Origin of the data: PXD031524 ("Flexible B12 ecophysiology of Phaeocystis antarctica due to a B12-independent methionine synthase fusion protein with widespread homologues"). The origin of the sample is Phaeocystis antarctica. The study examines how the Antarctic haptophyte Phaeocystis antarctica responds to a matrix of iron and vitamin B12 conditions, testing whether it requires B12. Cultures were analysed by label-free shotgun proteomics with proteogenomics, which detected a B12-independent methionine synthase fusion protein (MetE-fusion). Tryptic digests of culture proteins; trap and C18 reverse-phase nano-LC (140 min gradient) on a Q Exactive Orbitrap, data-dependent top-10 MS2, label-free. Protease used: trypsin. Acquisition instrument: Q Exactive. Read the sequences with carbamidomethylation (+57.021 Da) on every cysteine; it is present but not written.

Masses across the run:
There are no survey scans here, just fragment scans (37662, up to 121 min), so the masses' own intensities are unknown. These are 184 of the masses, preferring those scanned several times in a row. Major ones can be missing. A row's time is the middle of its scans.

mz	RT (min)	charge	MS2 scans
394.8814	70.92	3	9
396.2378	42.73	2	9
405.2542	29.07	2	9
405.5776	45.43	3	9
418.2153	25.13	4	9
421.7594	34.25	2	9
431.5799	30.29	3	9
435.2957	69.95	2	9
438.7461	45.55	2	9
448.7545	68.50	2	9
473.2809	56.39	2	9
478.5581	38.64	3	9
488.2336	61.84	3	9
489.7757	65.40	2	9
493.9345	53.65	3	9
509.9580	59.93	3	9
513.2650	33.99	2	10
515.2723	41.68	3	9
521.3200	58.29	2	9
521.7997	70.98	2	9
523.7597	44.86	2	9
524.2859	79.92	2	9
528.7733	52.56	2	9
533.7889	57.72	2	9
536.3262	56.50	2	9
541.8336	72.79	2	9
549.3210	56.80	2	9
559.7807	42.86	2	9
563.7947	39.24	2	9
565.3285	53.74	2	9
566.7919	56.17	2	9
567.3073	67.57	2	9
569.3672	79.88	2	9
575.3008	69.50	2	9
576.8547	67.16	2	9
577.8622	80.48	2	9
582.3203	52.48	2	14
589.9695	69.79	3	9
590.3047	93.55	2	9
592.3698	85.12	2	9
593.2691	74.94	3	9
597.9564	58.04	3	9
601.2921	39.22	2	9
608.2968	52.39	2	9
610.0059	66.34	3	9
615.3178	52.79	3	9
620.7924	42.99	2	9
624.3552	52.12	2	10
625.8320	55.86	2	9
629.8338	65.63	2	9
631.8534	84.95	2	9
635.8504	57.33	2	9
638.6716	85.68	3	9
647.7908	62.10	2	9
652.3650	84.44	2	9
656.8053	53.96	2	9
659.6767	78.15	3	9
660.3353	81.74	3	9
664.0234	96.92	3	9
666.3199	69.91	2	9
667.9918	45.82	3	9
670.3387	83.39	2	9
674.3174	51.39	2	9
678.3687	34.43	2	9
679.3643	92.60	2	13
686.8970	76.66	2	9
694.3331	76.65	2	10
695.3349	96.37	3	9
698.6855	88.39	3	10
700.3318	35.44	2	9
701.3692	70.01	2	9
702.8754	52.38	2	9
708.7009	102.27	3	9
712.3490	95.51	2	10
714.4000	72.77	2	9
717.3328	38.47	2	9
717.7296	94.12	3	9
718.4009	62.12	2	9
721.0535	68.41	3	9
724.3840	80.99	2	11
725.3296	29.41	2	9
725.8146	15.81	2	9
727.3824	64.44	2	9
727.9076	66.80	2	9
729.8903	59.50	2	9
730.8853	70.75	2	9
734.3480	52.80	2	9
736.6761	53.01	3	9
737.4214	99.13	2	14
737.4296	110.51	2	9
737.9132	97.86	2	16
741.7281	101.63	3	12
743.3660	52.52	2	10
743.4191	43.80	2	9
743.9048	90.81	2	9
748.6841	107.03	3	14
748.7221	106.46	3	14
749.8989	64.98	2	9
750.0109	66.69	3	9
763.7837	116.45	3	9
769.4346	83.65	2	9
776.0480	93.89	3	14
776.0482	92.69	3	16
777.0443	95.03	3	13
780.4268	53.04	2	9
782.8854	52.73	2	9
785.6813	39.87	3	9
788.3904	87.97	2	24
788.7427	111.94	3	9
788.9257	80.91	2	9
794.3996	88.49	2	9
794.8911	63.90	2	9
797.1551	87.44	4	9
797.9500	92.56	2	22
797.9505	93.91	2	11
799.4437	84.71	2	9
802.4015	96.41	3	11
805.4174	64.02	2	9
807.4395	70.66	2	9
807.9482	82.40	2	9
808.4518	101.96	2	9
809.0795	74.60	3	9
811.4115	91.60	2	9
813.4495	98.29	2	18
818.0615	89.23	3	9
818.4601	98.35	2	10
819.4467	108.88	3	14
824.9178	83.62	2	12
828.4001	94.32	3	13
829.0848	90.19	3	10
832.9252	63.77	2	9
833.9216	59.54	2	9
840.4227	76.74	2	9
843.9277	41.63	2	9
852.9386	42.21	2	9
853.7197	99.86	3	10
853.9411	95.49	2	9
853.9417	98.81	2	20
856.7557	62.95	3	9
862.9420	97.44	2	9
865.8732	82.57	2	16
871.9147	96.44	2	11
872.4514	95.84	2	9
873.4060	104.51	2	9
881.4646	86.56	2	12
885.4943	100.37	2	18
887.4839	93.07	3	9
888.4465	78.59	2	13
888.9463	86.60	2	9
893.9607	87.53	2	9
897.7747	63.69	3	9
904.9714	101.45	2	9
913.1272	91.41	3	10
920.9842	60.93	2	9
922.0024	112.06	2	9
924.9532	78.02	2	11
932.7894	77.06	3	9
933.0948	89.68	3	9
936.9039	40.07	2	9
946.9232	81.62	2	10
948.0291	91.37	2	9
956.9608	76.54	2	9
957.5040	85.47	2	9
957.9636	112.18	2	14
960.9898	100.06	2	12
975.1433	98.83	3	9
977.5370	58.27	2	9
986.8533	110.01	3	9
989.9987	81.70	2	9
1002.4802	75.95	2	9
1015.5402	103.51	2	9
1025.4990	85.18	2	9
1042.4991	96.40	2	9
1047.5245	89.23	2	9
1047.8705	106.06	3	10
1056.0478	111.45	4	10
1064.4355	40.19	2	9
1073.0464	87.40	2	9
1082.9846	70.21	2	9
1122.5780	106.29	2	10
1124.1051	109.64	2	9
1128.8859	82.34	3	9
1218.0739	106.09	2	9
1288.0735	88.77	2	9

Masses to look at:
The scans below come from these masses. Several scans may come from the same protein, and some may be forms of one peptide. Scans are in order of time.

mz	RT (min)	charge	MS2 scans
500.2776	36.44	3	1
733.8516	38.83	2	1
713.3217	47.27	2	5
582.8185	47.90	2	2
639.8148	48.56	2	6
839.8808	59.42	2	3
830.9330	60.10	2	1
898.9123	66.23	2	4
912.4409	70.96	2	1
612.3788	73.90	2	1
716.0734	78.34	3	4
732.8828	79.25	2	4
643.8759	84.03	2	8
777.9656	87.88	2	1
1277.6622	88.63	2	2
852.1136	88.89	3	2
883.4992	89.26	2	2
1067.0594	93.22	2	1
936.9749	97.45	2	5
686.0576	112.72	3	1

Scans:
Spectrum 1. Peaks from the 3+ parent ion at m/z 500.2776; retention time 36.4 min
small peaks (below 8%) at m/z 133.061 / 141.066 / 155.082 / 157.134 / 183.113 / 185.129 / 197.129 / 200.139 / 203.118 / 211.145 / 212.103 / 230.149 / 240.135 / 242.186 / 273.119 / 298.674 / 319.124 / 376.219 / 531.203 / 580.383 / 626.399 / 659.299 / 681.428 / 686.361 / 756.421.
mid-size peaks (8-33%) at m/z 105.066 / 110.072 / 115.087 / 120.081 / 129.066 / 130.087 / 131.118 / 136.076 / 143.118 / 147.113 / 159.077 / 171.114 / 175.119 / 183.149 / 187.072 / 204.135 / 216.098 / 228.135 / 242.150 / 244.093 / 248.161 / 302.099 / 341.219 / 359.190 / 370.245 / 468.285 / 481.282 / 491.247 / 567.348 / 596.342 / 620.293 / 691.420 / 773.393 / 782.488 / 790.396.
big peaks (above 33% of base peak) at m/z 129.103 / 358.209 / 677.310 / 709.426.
Proposed sequence: AGLKEPLIGEDQTK, 99%
What each peak is: y6 = 677.310, y1-H2O = 129.103, b7 = 709.426, y3-H2O = 358.209, b6 = 596.342, y7 = 790.396, y2 = 248.161, y4 = 491.247, y1 = 147.113, internal GE = 187.072, internal LKEP = 468.285, b3 = 242.150, internal DQ = 244.093, y3-NH3 = 359.190, y1-NH3 = 130.087, b2 = 129.066, internal GE-CO = 159.077, b5-H2O = 481.282, y5 = 620.293, b7-H2O = 691.420, internal GL-CO = 143.118, internal GL = 171.114, b4 = 370.245, internal GED = 302.099, internal PL-CO = 183.149, internal DQ-CO = 216.098, y6-H2O = 659.299, y3 = 376.219, internal LK = 242.186, b6^2 = 298.674, a7 = 681.428, y2-H2O = 230.149, internal PL = 211.145

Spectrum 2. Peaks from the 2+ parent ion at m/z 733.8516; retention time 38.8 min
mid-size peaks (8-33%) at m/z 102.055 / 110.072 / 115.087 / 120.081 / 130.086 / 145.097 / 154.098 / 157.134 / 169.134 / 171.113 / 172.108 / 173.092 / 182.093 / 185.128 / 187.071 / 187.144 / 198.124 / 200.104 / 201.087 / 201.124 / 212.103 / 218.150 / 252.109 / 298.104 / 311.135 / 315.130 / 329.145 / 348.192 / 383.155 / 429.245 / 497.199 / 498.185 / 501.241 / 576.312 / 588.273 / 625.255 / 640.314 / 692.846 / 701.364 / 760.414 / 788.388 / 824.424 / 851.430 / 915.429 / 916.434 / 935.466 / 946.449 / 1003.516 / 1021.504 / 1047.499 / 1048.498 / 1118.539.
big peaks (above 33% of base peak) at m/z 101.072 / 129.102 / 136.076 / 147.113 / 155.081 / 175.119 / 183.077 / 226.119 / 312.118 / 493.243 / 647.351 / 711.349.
Proposed sequence: QAEADQIAFGM(ox)AAK, 99%
What each peak is: y7 = 711.349, b3-NH3 = 312.118, y7-CH4SO = 647.351, a1 = 101.072, y1-H2O = 129.102, b2-NH3 = 183.077, y5 = 493.243, y1 = 147.113, imm(F) = 120.081, b2 = 200.104, a2 = 172.108, imm(E) = 102.055, y6 = 640.314, b3 = 329.145, b2-H2O = 182.093, y10-CH4SO = 1003.516, b5-H2O = 497.199, b5-NH3 = 498.185, b4-NH3 = 383.155, b6-H2O = 625.255, y5-CH4SO = 429.245, y6-CH4SO = 576.312, y1-NH3 = 130.086, internal ADQ = 315.130, y2 = 218.150, b3-H2O = 311.135, y2-NH3 = 201.124, y9-NH3 = 935.466

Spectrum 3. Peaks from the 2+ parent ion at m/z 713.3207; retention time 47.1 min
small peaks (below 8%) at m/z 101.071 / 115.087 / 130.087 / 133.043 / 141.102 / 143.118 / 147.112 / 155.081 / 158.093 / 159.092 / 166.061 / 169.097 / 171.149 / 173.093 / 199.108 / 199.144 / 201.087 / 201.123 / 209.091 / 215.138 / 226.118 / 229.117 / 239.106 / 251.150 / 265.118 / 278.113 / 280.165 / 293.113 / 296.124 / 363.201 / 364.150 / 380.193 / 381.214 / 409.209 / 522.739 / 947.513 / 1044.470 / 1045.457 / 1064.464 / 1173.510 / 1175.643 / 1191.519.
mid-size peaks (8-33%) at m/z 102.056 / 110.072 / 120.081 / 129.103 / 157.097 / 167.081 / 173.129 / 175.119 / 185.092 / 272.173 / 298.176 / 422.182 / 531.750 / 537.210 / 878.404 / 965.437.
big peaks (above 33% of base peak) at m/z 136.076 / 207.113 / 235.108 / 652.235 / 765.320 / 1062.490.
Proposed sequence: AYEPSLLDDSCR, 99%
What each peak is: a2 = 207.113, y9 = 1062.490, imm(Y) = 136.076, b2 = 235.108, y6 = 765.320, y5 = 652.235, y3 = 422.182, y8 = 965.437, y4 = 537.210, y9^2 = 531.750, y7 = 878.404, internal PS = 185.092, y1 = 175.119, internal PSL = 298.176, internal SL-CO = 173.129, internal PS-CO = 157.097, internal PS-H2O = 167.081, imm(E) = 102.056, internal PSL-H2O = 280.165, internal SL = 201.123, b3 = 364.150, y9-NH3 = 1045.457, internal YE = 293.113, y9-H2O = 1044.470, imm(C(cam)) = 133.043, y1-NH3 = 158.093, internal YE-CO = 265.118, internal LD = 229.117, y9-H2O^2 = 522.739

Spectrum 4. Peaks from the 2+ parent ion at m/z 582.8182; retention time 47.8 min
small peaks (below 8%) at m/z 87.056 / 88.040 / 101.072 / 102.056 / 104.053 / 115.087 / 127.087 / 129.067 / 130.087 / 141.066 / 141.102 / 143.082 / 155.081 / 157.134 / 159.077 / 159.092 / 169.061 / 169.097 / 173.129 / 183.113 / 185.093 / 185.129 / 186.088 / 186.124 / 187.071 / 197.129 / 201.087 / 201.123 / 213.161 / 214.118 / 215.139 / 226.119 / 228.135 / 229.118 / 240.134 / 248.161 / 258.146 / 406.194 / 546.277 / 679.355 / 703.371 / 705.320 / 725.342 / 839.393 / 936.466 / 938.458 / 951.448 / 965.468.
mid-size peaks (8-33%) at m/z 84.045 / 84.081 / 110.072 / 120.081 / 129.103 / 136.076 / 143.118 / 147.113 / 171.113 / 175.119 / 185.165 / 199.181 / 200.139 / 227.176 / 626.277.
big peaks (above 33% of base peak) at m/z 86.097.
Proposed sequence: LLVNVGYGSDK, 99%
What each peak is: imm(L/I) = 86.097, y1-H2O = 129.103, a2 = 199.181, imm(K-NH3) = 84.081, imm(Y) = 136.076, b2 = 227.176, y1 = 147.113, y6 = 626.277, y1-NH3 = 130.087, y8 = 839.393, y9 = 938.458, y4 = 406.194, imm(N) = 87.056, imm(D) = 88.040, y7 = 725.342

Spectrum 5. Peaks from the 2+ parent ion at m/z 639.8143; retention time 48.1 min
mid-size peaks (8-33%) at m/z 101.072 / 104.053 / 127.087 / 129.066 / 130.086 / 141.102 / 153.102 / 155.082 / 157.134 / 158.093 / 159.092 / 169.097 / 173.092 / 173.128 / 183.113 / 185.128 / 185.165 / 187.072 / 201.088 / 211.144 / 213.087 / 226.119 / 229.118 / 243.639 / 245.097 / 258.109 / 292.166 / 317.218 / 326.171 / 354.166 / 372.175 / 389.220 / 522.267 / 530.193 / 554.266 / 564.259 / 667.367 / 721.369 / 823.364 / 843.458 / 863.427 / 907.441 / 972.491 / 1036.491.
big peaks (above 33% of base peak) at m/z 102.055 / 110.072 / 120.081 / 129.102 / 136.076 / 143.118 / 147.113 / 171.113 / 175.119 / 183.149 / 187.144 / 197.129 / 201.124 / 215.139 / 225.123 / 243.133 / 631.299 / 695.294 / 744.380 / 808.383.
Proposed sequence: ELEVLMM(ox)QNR, 95%
What each peak is: a2 = 215.139, a1 = 102.055, y1 = 175.119, y6-CH4SO = 744.380, b2-H2O = 225.123, b2 = 243.133, precursor-NH3^2 = 631.299, y6 = 808.383, y5 = 695.294, b3-H2O = 354.166, b3 = 372.175, y4 = 564.259, y8-CH4SO = 972.491, imm(Q) = 101.072, y7 = 907.441, y1-NH3 = 158.093, y8 = 1036.491, imm(M) = 104.053

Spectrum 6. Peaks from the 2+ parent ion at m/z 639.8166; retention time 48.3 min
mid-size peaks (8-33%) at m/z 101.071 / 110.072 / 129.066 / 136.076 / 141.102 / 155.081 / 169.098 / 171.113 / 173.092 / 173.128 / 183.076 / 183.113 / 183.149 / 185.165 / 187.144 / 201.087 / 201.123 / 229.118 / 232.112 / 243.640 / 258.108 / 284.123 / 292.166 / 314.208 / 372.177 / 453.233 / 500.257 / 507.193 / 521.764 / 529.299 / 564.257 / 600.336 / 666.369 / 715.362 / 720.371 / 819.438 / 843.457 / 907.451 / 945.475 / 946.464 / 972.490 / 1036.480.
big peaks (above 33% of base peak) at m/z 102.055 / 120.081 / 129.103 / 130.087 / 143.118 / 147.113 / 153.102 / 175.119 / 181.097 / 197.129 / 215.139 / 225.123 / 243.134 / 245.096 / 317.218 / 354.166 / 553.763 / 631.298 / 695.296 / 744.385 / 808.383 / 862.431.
Same precursor as scan 5 and at about the same time. The peaks in common include scan 5's b2, b3, y1, y4, y5, y6 and y7.
Proposed sequence: ELEVLMM(ox)QNR, 98%
What each peak is: a2 = 215.139, a1 = 102.055, y6-CH4SO = 744.385, y1 = 175.119, precursor-NH3^2 = 631.298, y5 = 695.296, y6 = 808.383, b2 = 243.134, b2-H2O = 225.123, b3-H2O = 354.166, b3 = 372.177, y7-CH4SO = 843.457, y8-CH4SO = 972.490, imm(Q) = 101.071, y4 = 564.257, y7 = 907.451, b4-H2O = 453.233, y4-CH4SO = 500.257

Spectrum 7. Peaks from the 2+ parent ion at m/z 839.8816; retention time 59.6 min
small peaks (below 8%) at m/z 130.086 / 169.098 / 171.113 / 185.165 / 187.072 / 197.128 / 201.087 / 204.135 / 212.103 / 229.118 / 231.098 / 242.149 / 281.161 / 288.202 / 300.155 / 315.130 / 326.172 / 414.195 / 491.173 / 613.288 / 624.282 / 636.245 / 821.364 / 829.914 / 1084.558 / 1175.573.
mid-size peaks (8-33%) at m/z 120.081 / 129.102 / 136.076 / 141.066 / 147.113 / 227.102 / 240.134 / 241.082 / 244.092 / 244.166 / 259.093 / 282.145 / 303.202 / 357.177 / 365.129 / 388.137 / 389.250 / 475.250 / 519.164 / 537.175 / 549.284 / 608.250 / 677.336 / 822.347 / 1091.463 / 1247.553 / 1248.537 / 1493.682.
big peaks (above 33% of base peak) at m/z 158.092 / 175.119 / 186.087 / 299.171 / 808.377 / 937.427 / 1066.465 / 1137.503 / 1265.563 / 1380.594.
Proposed sequence: NALDQAEEMQCTLR, 99%
What each peak is: y11 = 1380.594, y8 = 1066.465, y9 = 1137.503, b2 = 186.087, b3 = 299.171, a2 = 158.092, y6 = 808.377, y7 = 937.427, y10 = 1265.563, y1 = 175.119, y4 = 549.284, y5 = 677.336, y10-NH3 = 1248.537, internal EE = 259.093, internal EE-H2O = 241.082, y10-H2O = 1247.553, b3-NH3 = 282.145, y12 = 1493.682, internal DQ = 244.092, internal LDQ = 357.177, y3 = 389.250, internal DQA = 315.130, y10-H2O^2 = 624.282, internal ALD = 300.155, y2 = 288.202, internal LD = 229.118, b3-H2O = 281.161, internal AE = 201.087, b4 = 414.195, internal EE-CO = 231.098, b6 = 613.288

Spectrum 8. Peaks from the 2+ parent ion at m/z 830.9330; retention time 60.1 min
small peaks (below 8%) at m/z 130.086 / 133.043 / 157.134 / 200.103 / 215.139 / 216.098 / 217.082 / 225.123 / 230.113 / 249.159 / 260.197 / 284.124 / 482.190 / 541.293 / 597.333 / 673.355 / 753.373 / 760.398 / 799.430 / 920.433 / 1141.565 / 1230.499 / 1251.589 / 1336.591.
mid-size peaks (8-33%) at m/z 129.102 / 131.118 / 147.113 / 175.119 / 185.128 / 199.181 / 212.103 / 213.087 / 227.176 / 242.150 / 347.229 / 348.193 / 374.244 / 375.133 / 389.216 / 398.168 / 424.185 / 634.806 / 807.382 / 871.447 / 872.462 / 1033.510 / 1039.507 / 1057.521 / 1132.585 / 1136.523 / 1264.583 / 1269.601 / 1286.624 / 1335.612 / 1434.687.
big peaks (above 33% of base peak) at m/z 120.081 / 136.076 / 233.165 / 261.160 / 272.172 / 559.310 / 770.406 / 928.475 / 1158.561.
Proposed sequence: AIYLDSQATTPLDPR, 60% or another sequence or form, 40%
What each peak is: y2 = 272.172, imm(Y) = 136.076, y1 = 175.119, b3 = 348.193, b2 = 185.128, a2 = 157.134, y5 = 597.333, y7 = 799.430

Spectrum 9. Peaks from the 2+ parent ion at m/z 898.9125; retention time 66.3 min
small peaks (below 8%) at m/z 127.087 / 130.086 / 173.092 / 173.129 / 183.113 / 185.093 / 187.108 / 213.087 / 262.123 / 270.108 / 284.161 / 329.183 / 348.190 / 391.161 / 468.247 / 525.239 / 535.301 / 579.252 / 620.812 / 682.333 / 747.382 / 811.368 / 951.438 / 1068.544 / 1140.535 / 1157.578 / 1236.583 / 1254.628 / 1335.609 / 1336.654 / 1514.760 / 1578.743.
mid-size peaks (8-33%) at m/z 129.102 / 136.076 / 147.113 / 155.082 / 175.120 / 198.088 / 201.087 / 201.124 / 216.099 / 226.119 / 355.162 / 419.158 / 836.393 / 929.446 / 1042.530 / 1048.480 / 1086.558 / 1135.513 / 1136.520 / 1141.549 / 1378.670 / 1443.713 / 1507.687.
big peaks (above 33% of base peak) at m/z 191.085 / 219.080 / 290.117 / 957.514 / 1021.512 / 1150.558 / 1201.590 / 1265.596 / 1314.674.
Proposed sequence: M(ox)AAELDEPLEM(ox)NFVR, 99%
What each peak is: b2 = 219.080, y8 = 1021.512, y8-CH4SO = 957.514, b3 = 290.117, y10-CH4SO = 1201.590, a2 = 191.085, y11-CH4SO = 1314.674, y9 = 1150.558, y10 = 1265.596, y9-CH4SO = 1086.558, b4 = 419.158, y11 = 1378.670, y12-CH4SO = 1443.713, b2-CH4SO = 155.082, y1 = 175.120, b3-CH4SO = 226.119, internal AE = 201.087, b4-CH4SO = 355.162, y5 = 682.333, y6-CH4SO = 747.382, y13 = 1578.743, internal AE-CO = 173.092, y4 = 535.301, b5-CH4SO = 468.247, a3 = 262.123, y6 = 811.368

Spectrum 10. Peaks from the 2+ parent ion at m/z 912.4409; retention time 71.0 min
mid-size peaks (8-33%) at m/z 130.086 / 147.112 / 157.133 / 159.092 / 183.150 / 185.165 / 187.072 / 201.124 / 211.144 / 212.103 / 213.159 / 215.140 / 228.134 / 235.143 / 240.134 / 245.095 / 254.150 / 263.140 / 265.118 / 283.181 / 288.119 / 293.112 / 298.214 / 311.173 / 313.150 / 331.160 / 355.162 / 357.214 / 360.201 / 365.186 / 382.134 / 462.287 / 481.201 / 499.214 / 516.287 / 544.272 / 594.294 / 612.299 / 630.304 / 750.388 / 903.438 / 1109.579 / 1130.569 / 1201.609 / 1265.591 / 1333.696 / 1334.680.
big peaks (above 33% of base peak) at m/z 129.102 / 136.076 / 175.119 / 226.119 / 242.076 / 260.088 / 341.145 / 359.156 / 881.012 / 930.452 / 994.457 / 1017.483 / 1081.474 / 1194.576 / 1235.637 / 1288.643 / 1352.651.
Proposed sequence: DGSVLSALSGSELNEM(ox)AK, 99%
What each peak is: y10 = 1081.474, b4-H2O = 341.145, y10-CH4SO = 1017.483, b3-H2O = 242.076, y13 = 1352.651, y13-CH4SO = 1288.643, y11 = 1194.576, y9 = 994.457, b3 = 260.088, b4 = 359.156, y1-H2O = 129.102, y9-CH4SO = 930.452, y2-NH3 = 201.124, y1-NH3 = 130.086, y1 = 147.112, y11-CH4SO = 1130.569, y12-CH4SO = 1201.609, precursor-H2O^2 = 903.438, y5-CH4SO = 544.272, b7 = 630.304, y12 = 1265.591, b7-H2O = 612.299, a4 = 331.160, y3 = 365.186, internal GSVL = 357.214

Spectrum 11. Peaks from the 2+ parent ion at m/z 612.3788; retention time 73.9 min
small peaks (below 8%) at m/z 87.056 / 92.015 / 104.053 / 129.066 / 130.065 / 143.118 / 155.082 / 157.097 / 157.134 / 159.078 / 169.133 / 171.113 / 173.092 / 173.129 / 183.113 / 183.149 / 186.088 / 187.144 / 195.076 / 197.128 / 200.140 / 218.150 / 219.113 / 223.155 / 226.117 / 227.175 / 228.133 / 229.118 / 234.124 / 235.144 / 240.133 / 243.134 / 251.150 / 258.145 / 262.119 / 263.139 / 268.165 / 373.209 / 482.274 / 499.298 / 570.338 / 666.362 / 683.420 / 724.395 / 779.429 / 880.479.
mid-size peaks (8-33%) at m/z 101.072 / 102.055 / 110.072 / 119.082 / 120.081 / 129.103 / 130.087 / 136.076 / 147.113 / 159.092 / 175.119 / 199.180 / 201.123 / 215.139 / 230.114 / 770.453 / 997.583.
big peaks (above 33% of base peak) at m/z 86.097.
Proposed sequence: ILGGLSIAPNLR, 99%
What each peak is: imm(L/I) = 86.097, a2 = 199.180, y1 = 175.119, y10 = 997.583, y7 = 770.453, internal LGG = 228.133, b2 = 227.175, y5 = 570.338, internal GLS = 258.145, imm(N) = 87.056, y4 = 499.298, y6 = 683.420, y4-NH3 = 482.274, internal GLS-H2O = 240.133

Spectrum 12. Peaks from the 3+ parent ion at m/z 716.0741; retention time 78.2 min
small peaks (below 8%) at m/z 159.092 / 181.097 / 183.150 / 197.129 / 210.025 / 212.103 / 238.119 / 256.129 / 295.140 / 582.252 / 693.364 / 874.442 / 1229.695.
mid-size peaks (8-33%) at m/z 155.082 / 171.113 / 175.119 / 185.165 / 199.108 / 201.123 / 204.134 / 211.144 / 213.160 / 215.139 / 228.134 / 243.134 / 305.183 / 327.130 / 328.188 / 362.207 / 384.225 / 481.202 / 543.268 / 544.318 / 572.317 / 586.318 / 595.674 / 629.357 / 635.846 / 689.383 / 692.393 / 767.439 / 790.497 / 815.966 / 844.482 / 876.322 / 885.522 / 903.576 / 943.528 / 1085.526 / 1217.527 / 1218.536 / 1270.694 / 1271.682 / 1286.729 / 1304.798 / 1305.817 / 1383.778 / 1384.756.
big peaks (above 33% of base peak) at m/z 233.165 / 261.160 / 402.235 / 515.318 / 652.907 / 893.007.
Proposed sequence: FITPGPGGDPIRNPLVLPTGK, 99%
What each peak is: a2 = 233.165, y4 = 402.235, b2 = 261.160, y18^2 = 893.007, y12^2 = 652.907, y5 = 515.318, y17^2 = 844.482, internal LV-CO = 185.165, internal PGPGGD = 481.202, internal IT = 215.139, y2 = 204.134, y16^2 = 815.966, internal TP-CO = 171.113, y18^3 = 595.674, internal TP = 199.108, y15^2 = 767.439, b3 = 362.207, y12 = 1304.798, y4-H2O = 384.225, internal PG = 155.082, internal PGGD = 327.130, y19^2 = 943.528, y3 = 305.183, internal LV = 213.160, y19^3 = 629.357, internal PI = 211.144, internal TP-H2O = 181.097, internal TPG-H2O = 238.119, internal TPG = 256.129, internal IT-H2O = 197.129, internal PI-CO = 183.150, internal NP = 212.103

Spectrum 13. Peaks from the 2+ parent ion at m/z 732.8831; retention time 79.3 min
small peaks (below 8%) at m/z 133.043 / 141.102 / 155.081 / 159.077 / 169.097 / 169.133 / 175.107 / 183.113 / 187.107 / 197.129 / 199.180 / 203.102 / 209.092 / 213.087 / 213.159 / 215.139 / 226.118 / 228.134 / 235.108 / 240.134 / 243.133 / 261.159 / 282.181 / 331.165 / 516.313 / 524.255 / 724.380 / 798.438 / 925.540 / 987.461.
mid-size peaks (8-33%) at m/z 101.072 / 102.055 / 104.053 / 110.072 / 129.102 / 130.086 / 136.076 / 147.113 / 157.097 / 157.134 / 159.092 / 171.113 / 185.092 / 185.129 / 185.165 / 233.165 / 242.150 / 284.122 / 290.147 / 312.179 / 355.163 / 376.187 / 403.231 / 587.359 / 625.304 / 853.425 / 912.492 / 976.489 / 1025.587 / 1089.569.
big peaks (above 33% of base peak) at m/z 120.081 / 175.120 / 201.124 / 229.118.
Proposed sequence: DLFINQM(ox)ALLDR, 99%
What each peak is: imm(F) = 120.081, a2 = 201.124, b2 = 229.118, y1 = 175.120, y8-CH4SO = 912.492, y8 = 976.489, b3 = 376.187, internal LF-CO = 233.165, internal AL = 185.129, internal AL-CO = 157.134, y9 = 1089.569, imm(M) = 104.053, y3 = 403.231, y5 = 587.359, y2 = 290.147, imm(Q) = 101.072, internal LF = 261.159, y4 = 516.313, precursor-NH3^2 = 724.380, internal IN = 228.134

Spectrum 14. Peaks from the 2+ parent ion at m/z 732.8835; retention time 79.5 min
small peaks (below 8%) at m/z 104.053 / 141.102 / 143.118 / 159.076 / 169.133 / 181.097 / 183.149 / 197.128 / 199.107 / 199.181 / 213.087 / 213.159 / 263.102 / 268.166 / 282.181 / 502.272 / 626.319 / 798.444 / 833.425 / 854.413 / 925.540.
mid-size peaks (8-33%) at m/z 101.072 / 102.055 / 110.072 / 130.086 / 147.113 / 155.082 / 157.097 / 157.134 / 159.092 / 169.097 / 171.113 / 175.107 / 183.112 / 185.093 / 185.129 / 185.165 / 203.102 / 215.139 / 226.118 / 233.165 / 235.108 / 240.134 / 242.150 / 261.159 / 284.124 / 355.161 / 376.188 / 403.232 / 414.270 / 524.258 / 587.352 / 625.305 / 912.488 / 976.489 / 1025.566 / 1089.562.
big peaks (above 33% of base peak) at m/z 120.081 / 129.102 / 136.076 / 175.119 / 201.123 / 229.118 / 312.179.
The same precursor as scan 13 and at about the same time. Shared peaks include that scan's b2, b3, y1, y3, y5 and y8.
Proposed sequence: DLFINQM(ox)ALLDR, 99%
What each peak is: imm(F) = 120.081, a2 = 201.123, b2 = 229.118, y1 = 175.119, y8-CH4SO = 912.488, y8 = 976.489, b3 = 376.188, imm(Q) = 101.072, y3 = 403.232, y5 = 587.352, imm(M) = 104.053, y7-CH4SO = 798.444

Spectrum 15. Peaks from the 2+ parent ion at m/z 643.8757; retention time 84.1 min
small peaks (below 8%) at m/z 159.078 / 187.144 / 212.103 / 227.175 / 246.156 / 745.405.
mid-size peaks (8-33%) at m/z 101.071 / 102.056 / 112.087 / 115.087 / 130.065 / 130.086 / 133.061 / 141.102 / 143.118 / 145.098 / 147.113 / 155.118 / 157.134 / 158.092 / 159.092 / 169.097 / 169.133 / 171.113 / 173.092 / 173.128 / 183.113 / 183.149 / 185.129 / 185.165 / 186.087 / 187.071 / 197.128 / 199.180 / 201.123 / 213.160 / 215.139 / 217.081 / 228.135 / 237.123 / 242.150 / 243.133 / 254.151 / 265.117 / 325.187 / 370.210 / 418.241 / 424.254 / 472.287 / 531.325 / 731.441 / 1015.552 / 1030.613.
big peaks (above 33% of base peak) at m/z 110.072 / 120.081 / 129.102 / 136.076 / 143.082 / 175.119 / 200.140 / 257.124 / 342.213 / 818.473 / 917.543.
Proposed sequence: AANIVSSIIATAR, 99%
What each peak is: y8 = 818.473, b3 = 257.124, y9 = 917.543, y1 = 175.119, b2 = 143.082, a4 = 342.213, a2 = 115.087, y7 = 731.441, b4 = 370.210, y5 = 531.325, y1-NH3 = 158.092, y4 = 418.241, imm(R-NH3) = 112.087, y2 = 246.156

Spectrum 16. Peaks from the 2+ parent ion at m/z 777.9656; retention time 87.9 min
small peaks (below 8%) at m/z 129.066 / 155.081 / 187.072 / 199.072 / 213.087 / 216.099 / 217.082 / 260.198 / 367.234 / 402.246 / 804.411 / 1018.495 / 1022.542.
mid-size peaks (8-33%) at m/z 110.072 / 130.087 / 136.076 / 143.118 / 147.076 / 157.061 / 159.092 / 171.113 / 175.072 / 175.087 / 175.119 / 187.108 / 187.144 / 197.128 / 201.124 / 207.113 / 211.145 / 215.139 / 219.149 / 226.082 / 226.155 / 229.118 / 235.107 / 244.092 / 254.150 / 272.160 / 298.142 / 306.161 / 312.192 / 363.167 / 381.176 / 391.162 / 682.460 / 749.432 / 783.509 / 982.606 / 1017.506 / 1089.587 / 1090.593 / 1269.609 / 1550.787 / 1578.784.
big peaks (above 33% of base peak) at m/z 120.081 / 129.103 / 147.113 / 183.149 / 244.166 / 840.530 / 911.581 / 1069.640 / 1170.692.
Proposed sequence: AVTLTSAAGTPLAILR, 99%
What each peak is: a3 = 244.166, y11 = 1069.640, y8 = 840.530, y12 = 1170.692, y10 = 982.606, y1 = 175.119, b3 = 272.160, b3-H2O = 254.150, y6 = 682.460, b2 = 171.113, a2 = 143.118, internal TPL = 312.192, y7 = 783.509, b4-H2O = 367.234

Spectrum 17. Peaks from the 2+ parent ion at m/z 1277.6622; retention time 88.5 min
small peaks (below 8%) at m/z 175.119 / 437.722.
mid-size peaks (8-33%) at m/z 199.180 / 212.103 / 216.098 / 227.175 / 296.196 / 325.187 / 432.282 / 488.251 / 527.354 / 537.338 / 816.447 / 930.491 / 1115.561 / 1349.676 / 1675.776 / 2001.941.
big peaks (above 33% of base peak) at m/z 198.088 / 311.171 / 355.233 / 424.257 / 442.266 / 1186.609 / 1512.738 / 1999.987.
Proposed sequence: LIQSIPNLYYYAANNPSEATIAK, 99%
What each peak is: b4-H2O = 424.257, y18 = 1999.987, internal QS-H2O = 198.088, b4 = 442.266, y12 = 1186.609, b3 = 355.233, y14 = 1512.738, a2 = 199.180, y8 = 816.447, b5-H2O = 537.338, internal IPN = 325.187, internal PN = 212.103, y9 = 930.491, internal QS = 216.098, y13 = 1349.676, b2 = 227.175, y11 = 1115.561, internal PNLY = 488.251, y4 = 432.282

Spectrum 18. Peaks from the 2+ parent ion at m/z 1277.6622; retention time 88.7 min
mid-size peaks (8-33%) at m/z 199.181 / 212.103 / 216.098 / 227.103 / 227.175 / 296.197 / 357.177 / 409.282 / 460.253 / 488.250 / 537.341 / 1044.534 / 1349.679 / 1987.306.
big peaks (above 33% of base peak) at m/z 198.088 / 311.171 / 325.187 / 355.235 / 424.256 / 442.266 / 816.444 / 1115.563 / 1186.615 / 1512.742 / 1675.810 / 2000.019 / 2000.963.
Same precursor as scan 17 and at about the same time. Recurring here: that scan's b2, b3, b4, y8, y11, y12, y13 and y14.
Proposed sequence: LIQSIPNLYYYAANNPSEATIAK, 90%
What each peak is: b4-H2O = 424.256, b3 = 355.235, internal QS-H2O = 198.088, y8 = 816.444, y15 = 1675.810, y14 = 1512.742, y12 = 1186.615, b4 = 442.266, y11 = 1115.563, internal IPN = 325.187, y13 = 1349.679, b5-H2O = 537.341, internal PN = 212.103, b2 = 227.175, a2 = 199.181, internal PNLY = 488.250, internal QS = 216.098, y10 = 1044.534

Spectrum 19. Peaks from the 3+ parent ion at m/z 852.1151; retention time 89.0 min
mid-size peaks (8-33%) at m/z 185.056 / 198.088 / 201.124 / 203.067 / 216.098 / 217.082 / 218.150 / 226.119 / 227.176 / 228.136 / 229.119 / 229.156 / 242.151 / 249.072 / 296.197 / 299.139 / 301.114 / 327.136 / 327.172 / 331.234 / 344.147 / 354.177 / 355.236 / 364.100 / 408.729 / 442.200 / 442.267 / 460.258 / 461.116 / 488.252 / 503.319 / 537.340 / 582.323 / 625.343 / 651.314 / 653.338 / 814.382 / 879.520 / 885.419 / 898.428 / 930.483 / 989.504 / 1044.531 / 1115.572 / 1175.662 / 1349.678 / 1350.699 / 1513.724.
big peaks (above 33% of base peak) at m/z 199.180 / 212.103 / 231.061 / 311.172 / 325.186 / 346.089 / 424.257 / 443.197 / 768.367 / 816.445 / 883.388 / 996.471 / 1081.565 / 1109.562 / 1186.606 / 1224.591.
The same neutral mass as scan 17, in a different charge state and at about the same time. Recurring here: scan 17's b2, b3, b4, y8, y9, y11, y12 and y13.
Proposed sequence: LIQSIPNLYYYAANNPSEATIAK, 99%
What each peak is: y8 = 816.445, internal IPN = 325.186, a2 = 199.180, b4-H2O = 424.257, y12 = 1186.606, y11 = 1115.572, y10 = 1044.531, b4 = 442.267, internal PNLY = 488.252, b2 = 227.176, y13 = 1349.678, y2 = 218.150, y9 = 930.483, b3 = 355.236, y2-NH3 = 201.124, internal PNLYYY = 814.382, b11-H2O = 1350.699, y8^2 = 408.729, y5 = 503.319, b5-H2O = 537.340, y3 = 331.234, internal PNLYY = 651.314

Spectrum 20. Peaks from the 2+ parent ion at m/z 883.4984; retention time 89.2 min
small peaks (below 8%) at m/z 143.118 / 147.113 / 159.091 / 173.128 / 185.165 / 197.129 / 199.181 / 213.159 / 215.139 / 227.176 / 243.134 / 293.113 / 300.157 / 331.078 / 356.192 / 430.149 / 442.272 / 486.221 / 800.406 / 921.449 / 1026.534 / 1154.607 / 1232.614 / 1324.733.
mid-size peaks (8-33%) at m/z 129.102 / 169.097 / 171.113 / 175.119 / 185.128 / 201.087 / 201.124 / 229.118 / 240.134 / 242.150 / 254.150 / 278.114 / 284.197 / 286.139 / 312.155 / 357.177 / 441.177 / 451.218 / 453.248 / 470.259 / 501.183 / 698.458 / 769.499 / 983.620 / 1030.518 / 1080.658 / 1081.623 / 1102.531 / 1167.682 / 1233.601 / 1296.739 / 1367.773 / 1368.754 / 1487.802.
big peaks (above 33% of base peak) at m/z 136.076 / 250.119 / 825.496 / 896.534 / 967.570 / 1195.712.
Proposed sequence: GIDLAESLAAPAAAAAVVR, 99%
What each peak is: y9 = 825.496, y11 = 967.570, y10 = 896.534, y13 = 1167.682, y14 = 1296.739, b3 = 286.139, y1 = 175.119, y12 = 1080.658, b5 = 470.259, y15 = 1367.773, internal AE = 201.087, internal AP = 169.097, b2 = 171.113, internal AAP = 240.134, internal SL = 201.124, internal LA = 185.128, internal PAAAAA = 453.248, internal ID = 229.118, internal AAV = 242.150, a2 = 143.118, internal SL-CO = 173.128, internal DLA = 300.157

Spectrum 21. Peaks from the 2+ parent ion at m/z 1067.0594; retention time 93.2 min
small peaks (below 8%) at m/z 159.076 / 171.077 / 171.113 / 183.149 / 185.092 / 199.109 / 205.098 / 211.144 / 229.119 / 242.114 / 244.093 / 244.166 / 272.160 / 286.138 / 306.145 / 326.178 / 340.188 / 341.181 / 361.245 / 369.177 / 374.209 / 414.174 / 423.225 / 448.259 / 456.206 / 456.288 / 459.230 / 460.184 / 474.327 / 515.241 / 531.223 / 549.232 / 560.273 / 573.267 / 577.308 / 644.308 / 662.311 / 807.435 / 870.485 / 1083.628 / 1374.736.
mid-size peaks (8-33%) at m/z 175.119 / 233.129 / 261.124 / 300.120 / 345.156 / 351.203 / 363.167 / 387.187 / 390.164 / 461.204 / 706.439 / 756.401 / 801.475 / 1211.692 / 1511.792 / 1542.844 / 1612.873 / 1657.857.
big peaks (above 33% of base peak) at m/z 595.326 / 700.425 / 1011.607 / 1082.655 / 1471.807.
Proposed sequence: GFTGIDAPYEAPLTPELTLK, 99%
What each peak is: y13 = 1471.807, y9 = 1011.607, y6 = 700.425, y10 = 1082.655, y15 = 1657.857, b4-H2O = 345.156, y7 = 801.475, internal TGID = 387.187, internal APYE = 461.204, internal PY = 261.124, y14 = 1542.844, internal PYE = 390.164, y11 = 1211.692, b4 = 363.167, internal PY-CO = 233.129, internal TGI = 272.160, internal PL = 211.144, b3 = 306.145, internal ID = 229.119, b6-H2O = 573.267, internal GID = 286.138, internal TG = 159.076, internal PEL = 340.188, b7 = 662.311, y3 = 361.245, b7-H2O = 644.308, b2 = 205.098, internal PL-CO = 183.149, internal GI = 171.113, y4 = 474.327, internal TP = 199.109

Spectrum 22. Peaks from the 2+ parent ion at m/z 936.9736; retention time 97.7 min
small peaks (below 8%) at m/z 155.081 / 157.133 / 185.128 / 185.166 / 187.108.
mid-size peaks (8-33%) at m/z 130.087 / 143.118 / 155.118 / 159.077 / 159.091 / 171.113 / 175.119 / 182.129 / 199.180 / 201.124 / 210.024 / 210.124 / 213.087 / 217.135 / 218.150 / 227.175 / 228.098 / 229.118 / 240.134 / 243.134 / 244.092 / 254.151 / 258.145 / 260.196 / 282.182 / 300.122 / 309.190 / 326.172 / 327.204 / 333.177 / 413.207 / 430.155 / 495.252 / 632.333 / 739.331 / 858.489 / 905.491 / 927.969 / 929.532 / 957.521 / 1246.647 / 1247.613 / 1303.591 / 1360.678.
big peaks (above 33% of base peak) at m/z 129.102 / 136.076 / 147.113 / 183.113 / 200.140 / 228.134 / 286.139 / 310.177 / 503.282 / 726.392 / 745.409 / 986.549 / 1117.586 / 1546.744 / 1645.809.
Proposed sequence: QVVADNEMGALLEGLDAK, 99%
What each peak is: a2 = 200.140, b2 = 228.134, y10 = 986.549, y1-H2O = 129.102, y5 = 503.282, y1 = 147.113, y7 = 745.409, y15 = 1546.744, y16 = 1645.809, y11 = 1117.586, b3-NH3 = 310.177, internal VAD = 286.139, y3 = 333.177, b3 = 327.204, y2 = 218.150, y8 = 858.489, y2-NH3 = 201.124, internal LL-CO = 199.180, y13 = 1360.678, internal LD = 229.118, internal LE = 243.134, internal VA-CO = 143.118, internal ADNE = 430.155, b2-H2O = 210.124, internal NE = 244.092, b7-NH3 = 739.331, y9 = 929.532, precursor-H2O^2 = 927.969, b5-H2O = 495.252, internal VA = 171.113, b3-H2O = 309.190, internal LL = 227.175, y1-NH3 = 130.087, internal AL = 185.128, internal AL-CO = 157.133

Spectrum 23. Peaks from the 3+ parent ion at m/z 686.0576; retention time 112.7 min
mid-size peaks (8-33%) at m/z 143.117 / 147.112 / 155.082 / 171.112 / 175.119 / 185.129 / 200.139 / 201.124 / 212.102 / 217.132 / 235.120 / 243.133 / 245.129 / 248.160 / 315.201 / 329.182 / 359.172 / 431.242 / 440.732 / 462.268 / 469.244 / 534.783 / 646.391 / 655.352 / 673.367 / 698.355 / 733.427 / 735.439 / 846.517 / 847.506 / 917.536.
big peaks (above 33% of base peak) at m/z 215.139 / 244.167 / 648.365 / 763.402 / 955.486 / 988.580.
Proposed sequence: AGAKPSEGLSGLAALSALFAPK, 99%
What each peak is: b11 = 955.486, y2 = 244.167, y10 = 988.580, y7 = 733.427, y9 = 917.536, y8 = 846.517, b12^2 = 534.783, b10-H2O^2 = 440.732, y6 = 646.391, b8 = 698.355, b11-H2O^2 = 469.244, y4 = 462.268, internal SGLA = 329.182, y3 = 315.201, internal AK = 200.139, internal GL-CO = 143.117, internal LS = 201.124, internal GL = 171.112, internal LA = 185.129, y1 = 147.112

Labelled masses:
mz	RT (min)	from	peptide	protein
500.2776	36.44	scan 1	AGLKEPLIGEDQTK	Major facilitator superfamily (MFS) profile domain-containing protein (A0A7S0EQ20)
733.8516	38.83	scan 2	QAEADQIAFGM(ox)AAK	Peptidase S9 prolyl oligopeptidase catalytic domain-containing protein (A0A7S0F5A7)
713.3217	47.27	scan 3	AYEPSLLDDSCR	rps10
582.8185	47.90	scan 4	LLVNVGYGSDK	Ribosomal protein L32 (A0A7S0EVQ0)
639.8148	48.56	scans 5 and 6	ELEVLMM(ox)QNR	Ribosomal protein L32 (A0A7S0EVQ0)
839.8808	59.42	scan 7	NALDQAEEMQCTLR	CobN/magnesium chelatase domain-containing protein (A0A7S0F2E2)
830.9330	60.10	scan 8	AIYLDSQATTPLDPR (uncertain)	cysteine desulfurase (A0A7S0NAE9), if the peptide is right
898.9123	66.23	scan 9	M(ox)AAELDEPLEM(ox)NFVR	CobN/magnesium chelatase domain-containing protein (A0A7S0F2E2)
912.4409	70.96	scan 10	DGSVLSALSGSELNEM(ox)AK	Uncharacterized protein (A0A7S0HNP2)
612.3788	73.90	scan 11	ILGGLSIAPNLR	Adenylyl-sulfate kinase (A0A7S0HQZ9)
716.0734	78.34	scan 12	FITPGPGGDPIRNPLVLPTGK	CobN/magnesium chelatase domain-containing protein (A0A7S0F2E2)
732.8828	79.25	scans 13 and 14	DLFINQM(ox)ALLDR	CobN/magnesium chelatase domain-containing protein (A0A7S0F2E2)
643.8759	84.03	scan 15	AANIVSSIIATAR	CobN/magnesium chelatase domain-containing protein (A0A7S0F2E2)
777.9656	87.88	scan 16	AVTLTSAAGTPLAILR	Adenylyl-sulfate kinase (A0A7S0HQZ9)
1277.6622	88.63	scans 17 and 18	LIQSIPNLYYYAANNPSEATIAK	CobN/magnesium chelatase domain-containing protein (A0A7S0F2E2)
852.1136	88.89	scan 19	LIQSIPNLYYYAANNPSEATIAK	CobN/magnesium chelatase domain-containing protein (A0A7S0F2E2)
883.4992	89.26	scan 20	GIDLAESLAAPAAAAAVVR	Uncharacterized protein (A0A7S0E6N5)
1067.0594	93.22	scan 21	GFTGIDAPYEAPLTPELTLK	Adenylyl-sulfate kinase (A0A7S0HQZ9)
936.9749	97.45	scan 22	QVVADNEMGALLEGLDAK	CobN/magnesium chelatase domain-containing protein (A0A7S0F2E2)
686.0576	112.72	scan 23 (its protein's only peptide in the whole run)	AGAKPSEGLSGLAALSALFAPK	Uncharacterized protein (A0A7S0HZ29) (rests on one peptide)

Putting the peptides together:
- Scans 4, 5 and 6: 2 peptides of Ribosomal protein L32 (PANT1444_LOCUS13770, A0A7S0EVQ0). These scans cover residues 52-62 and 82-91 of its 133 residues.
- Scans 7, 9, 12, 13, 14, 15, 17, 18, 19 and 22: 7 peptides of CobN/magnesium chelatase domain-containing protein (PANT1444_LOCUS16358, A0A7S0F2E2). These scans cover residues 12-34, 77-89, 269-307, 415-426, 430-444 and 446-459 of its 691 residues.
- Scans 11, 16 and 21: 3 peptides of Adenylyl-sulfate kinase (PANT1444_LOCUS11731, A0A7S0HQZ9). These scans cover residues 335-354, 510-525 and 837-848 of its 1090 residues.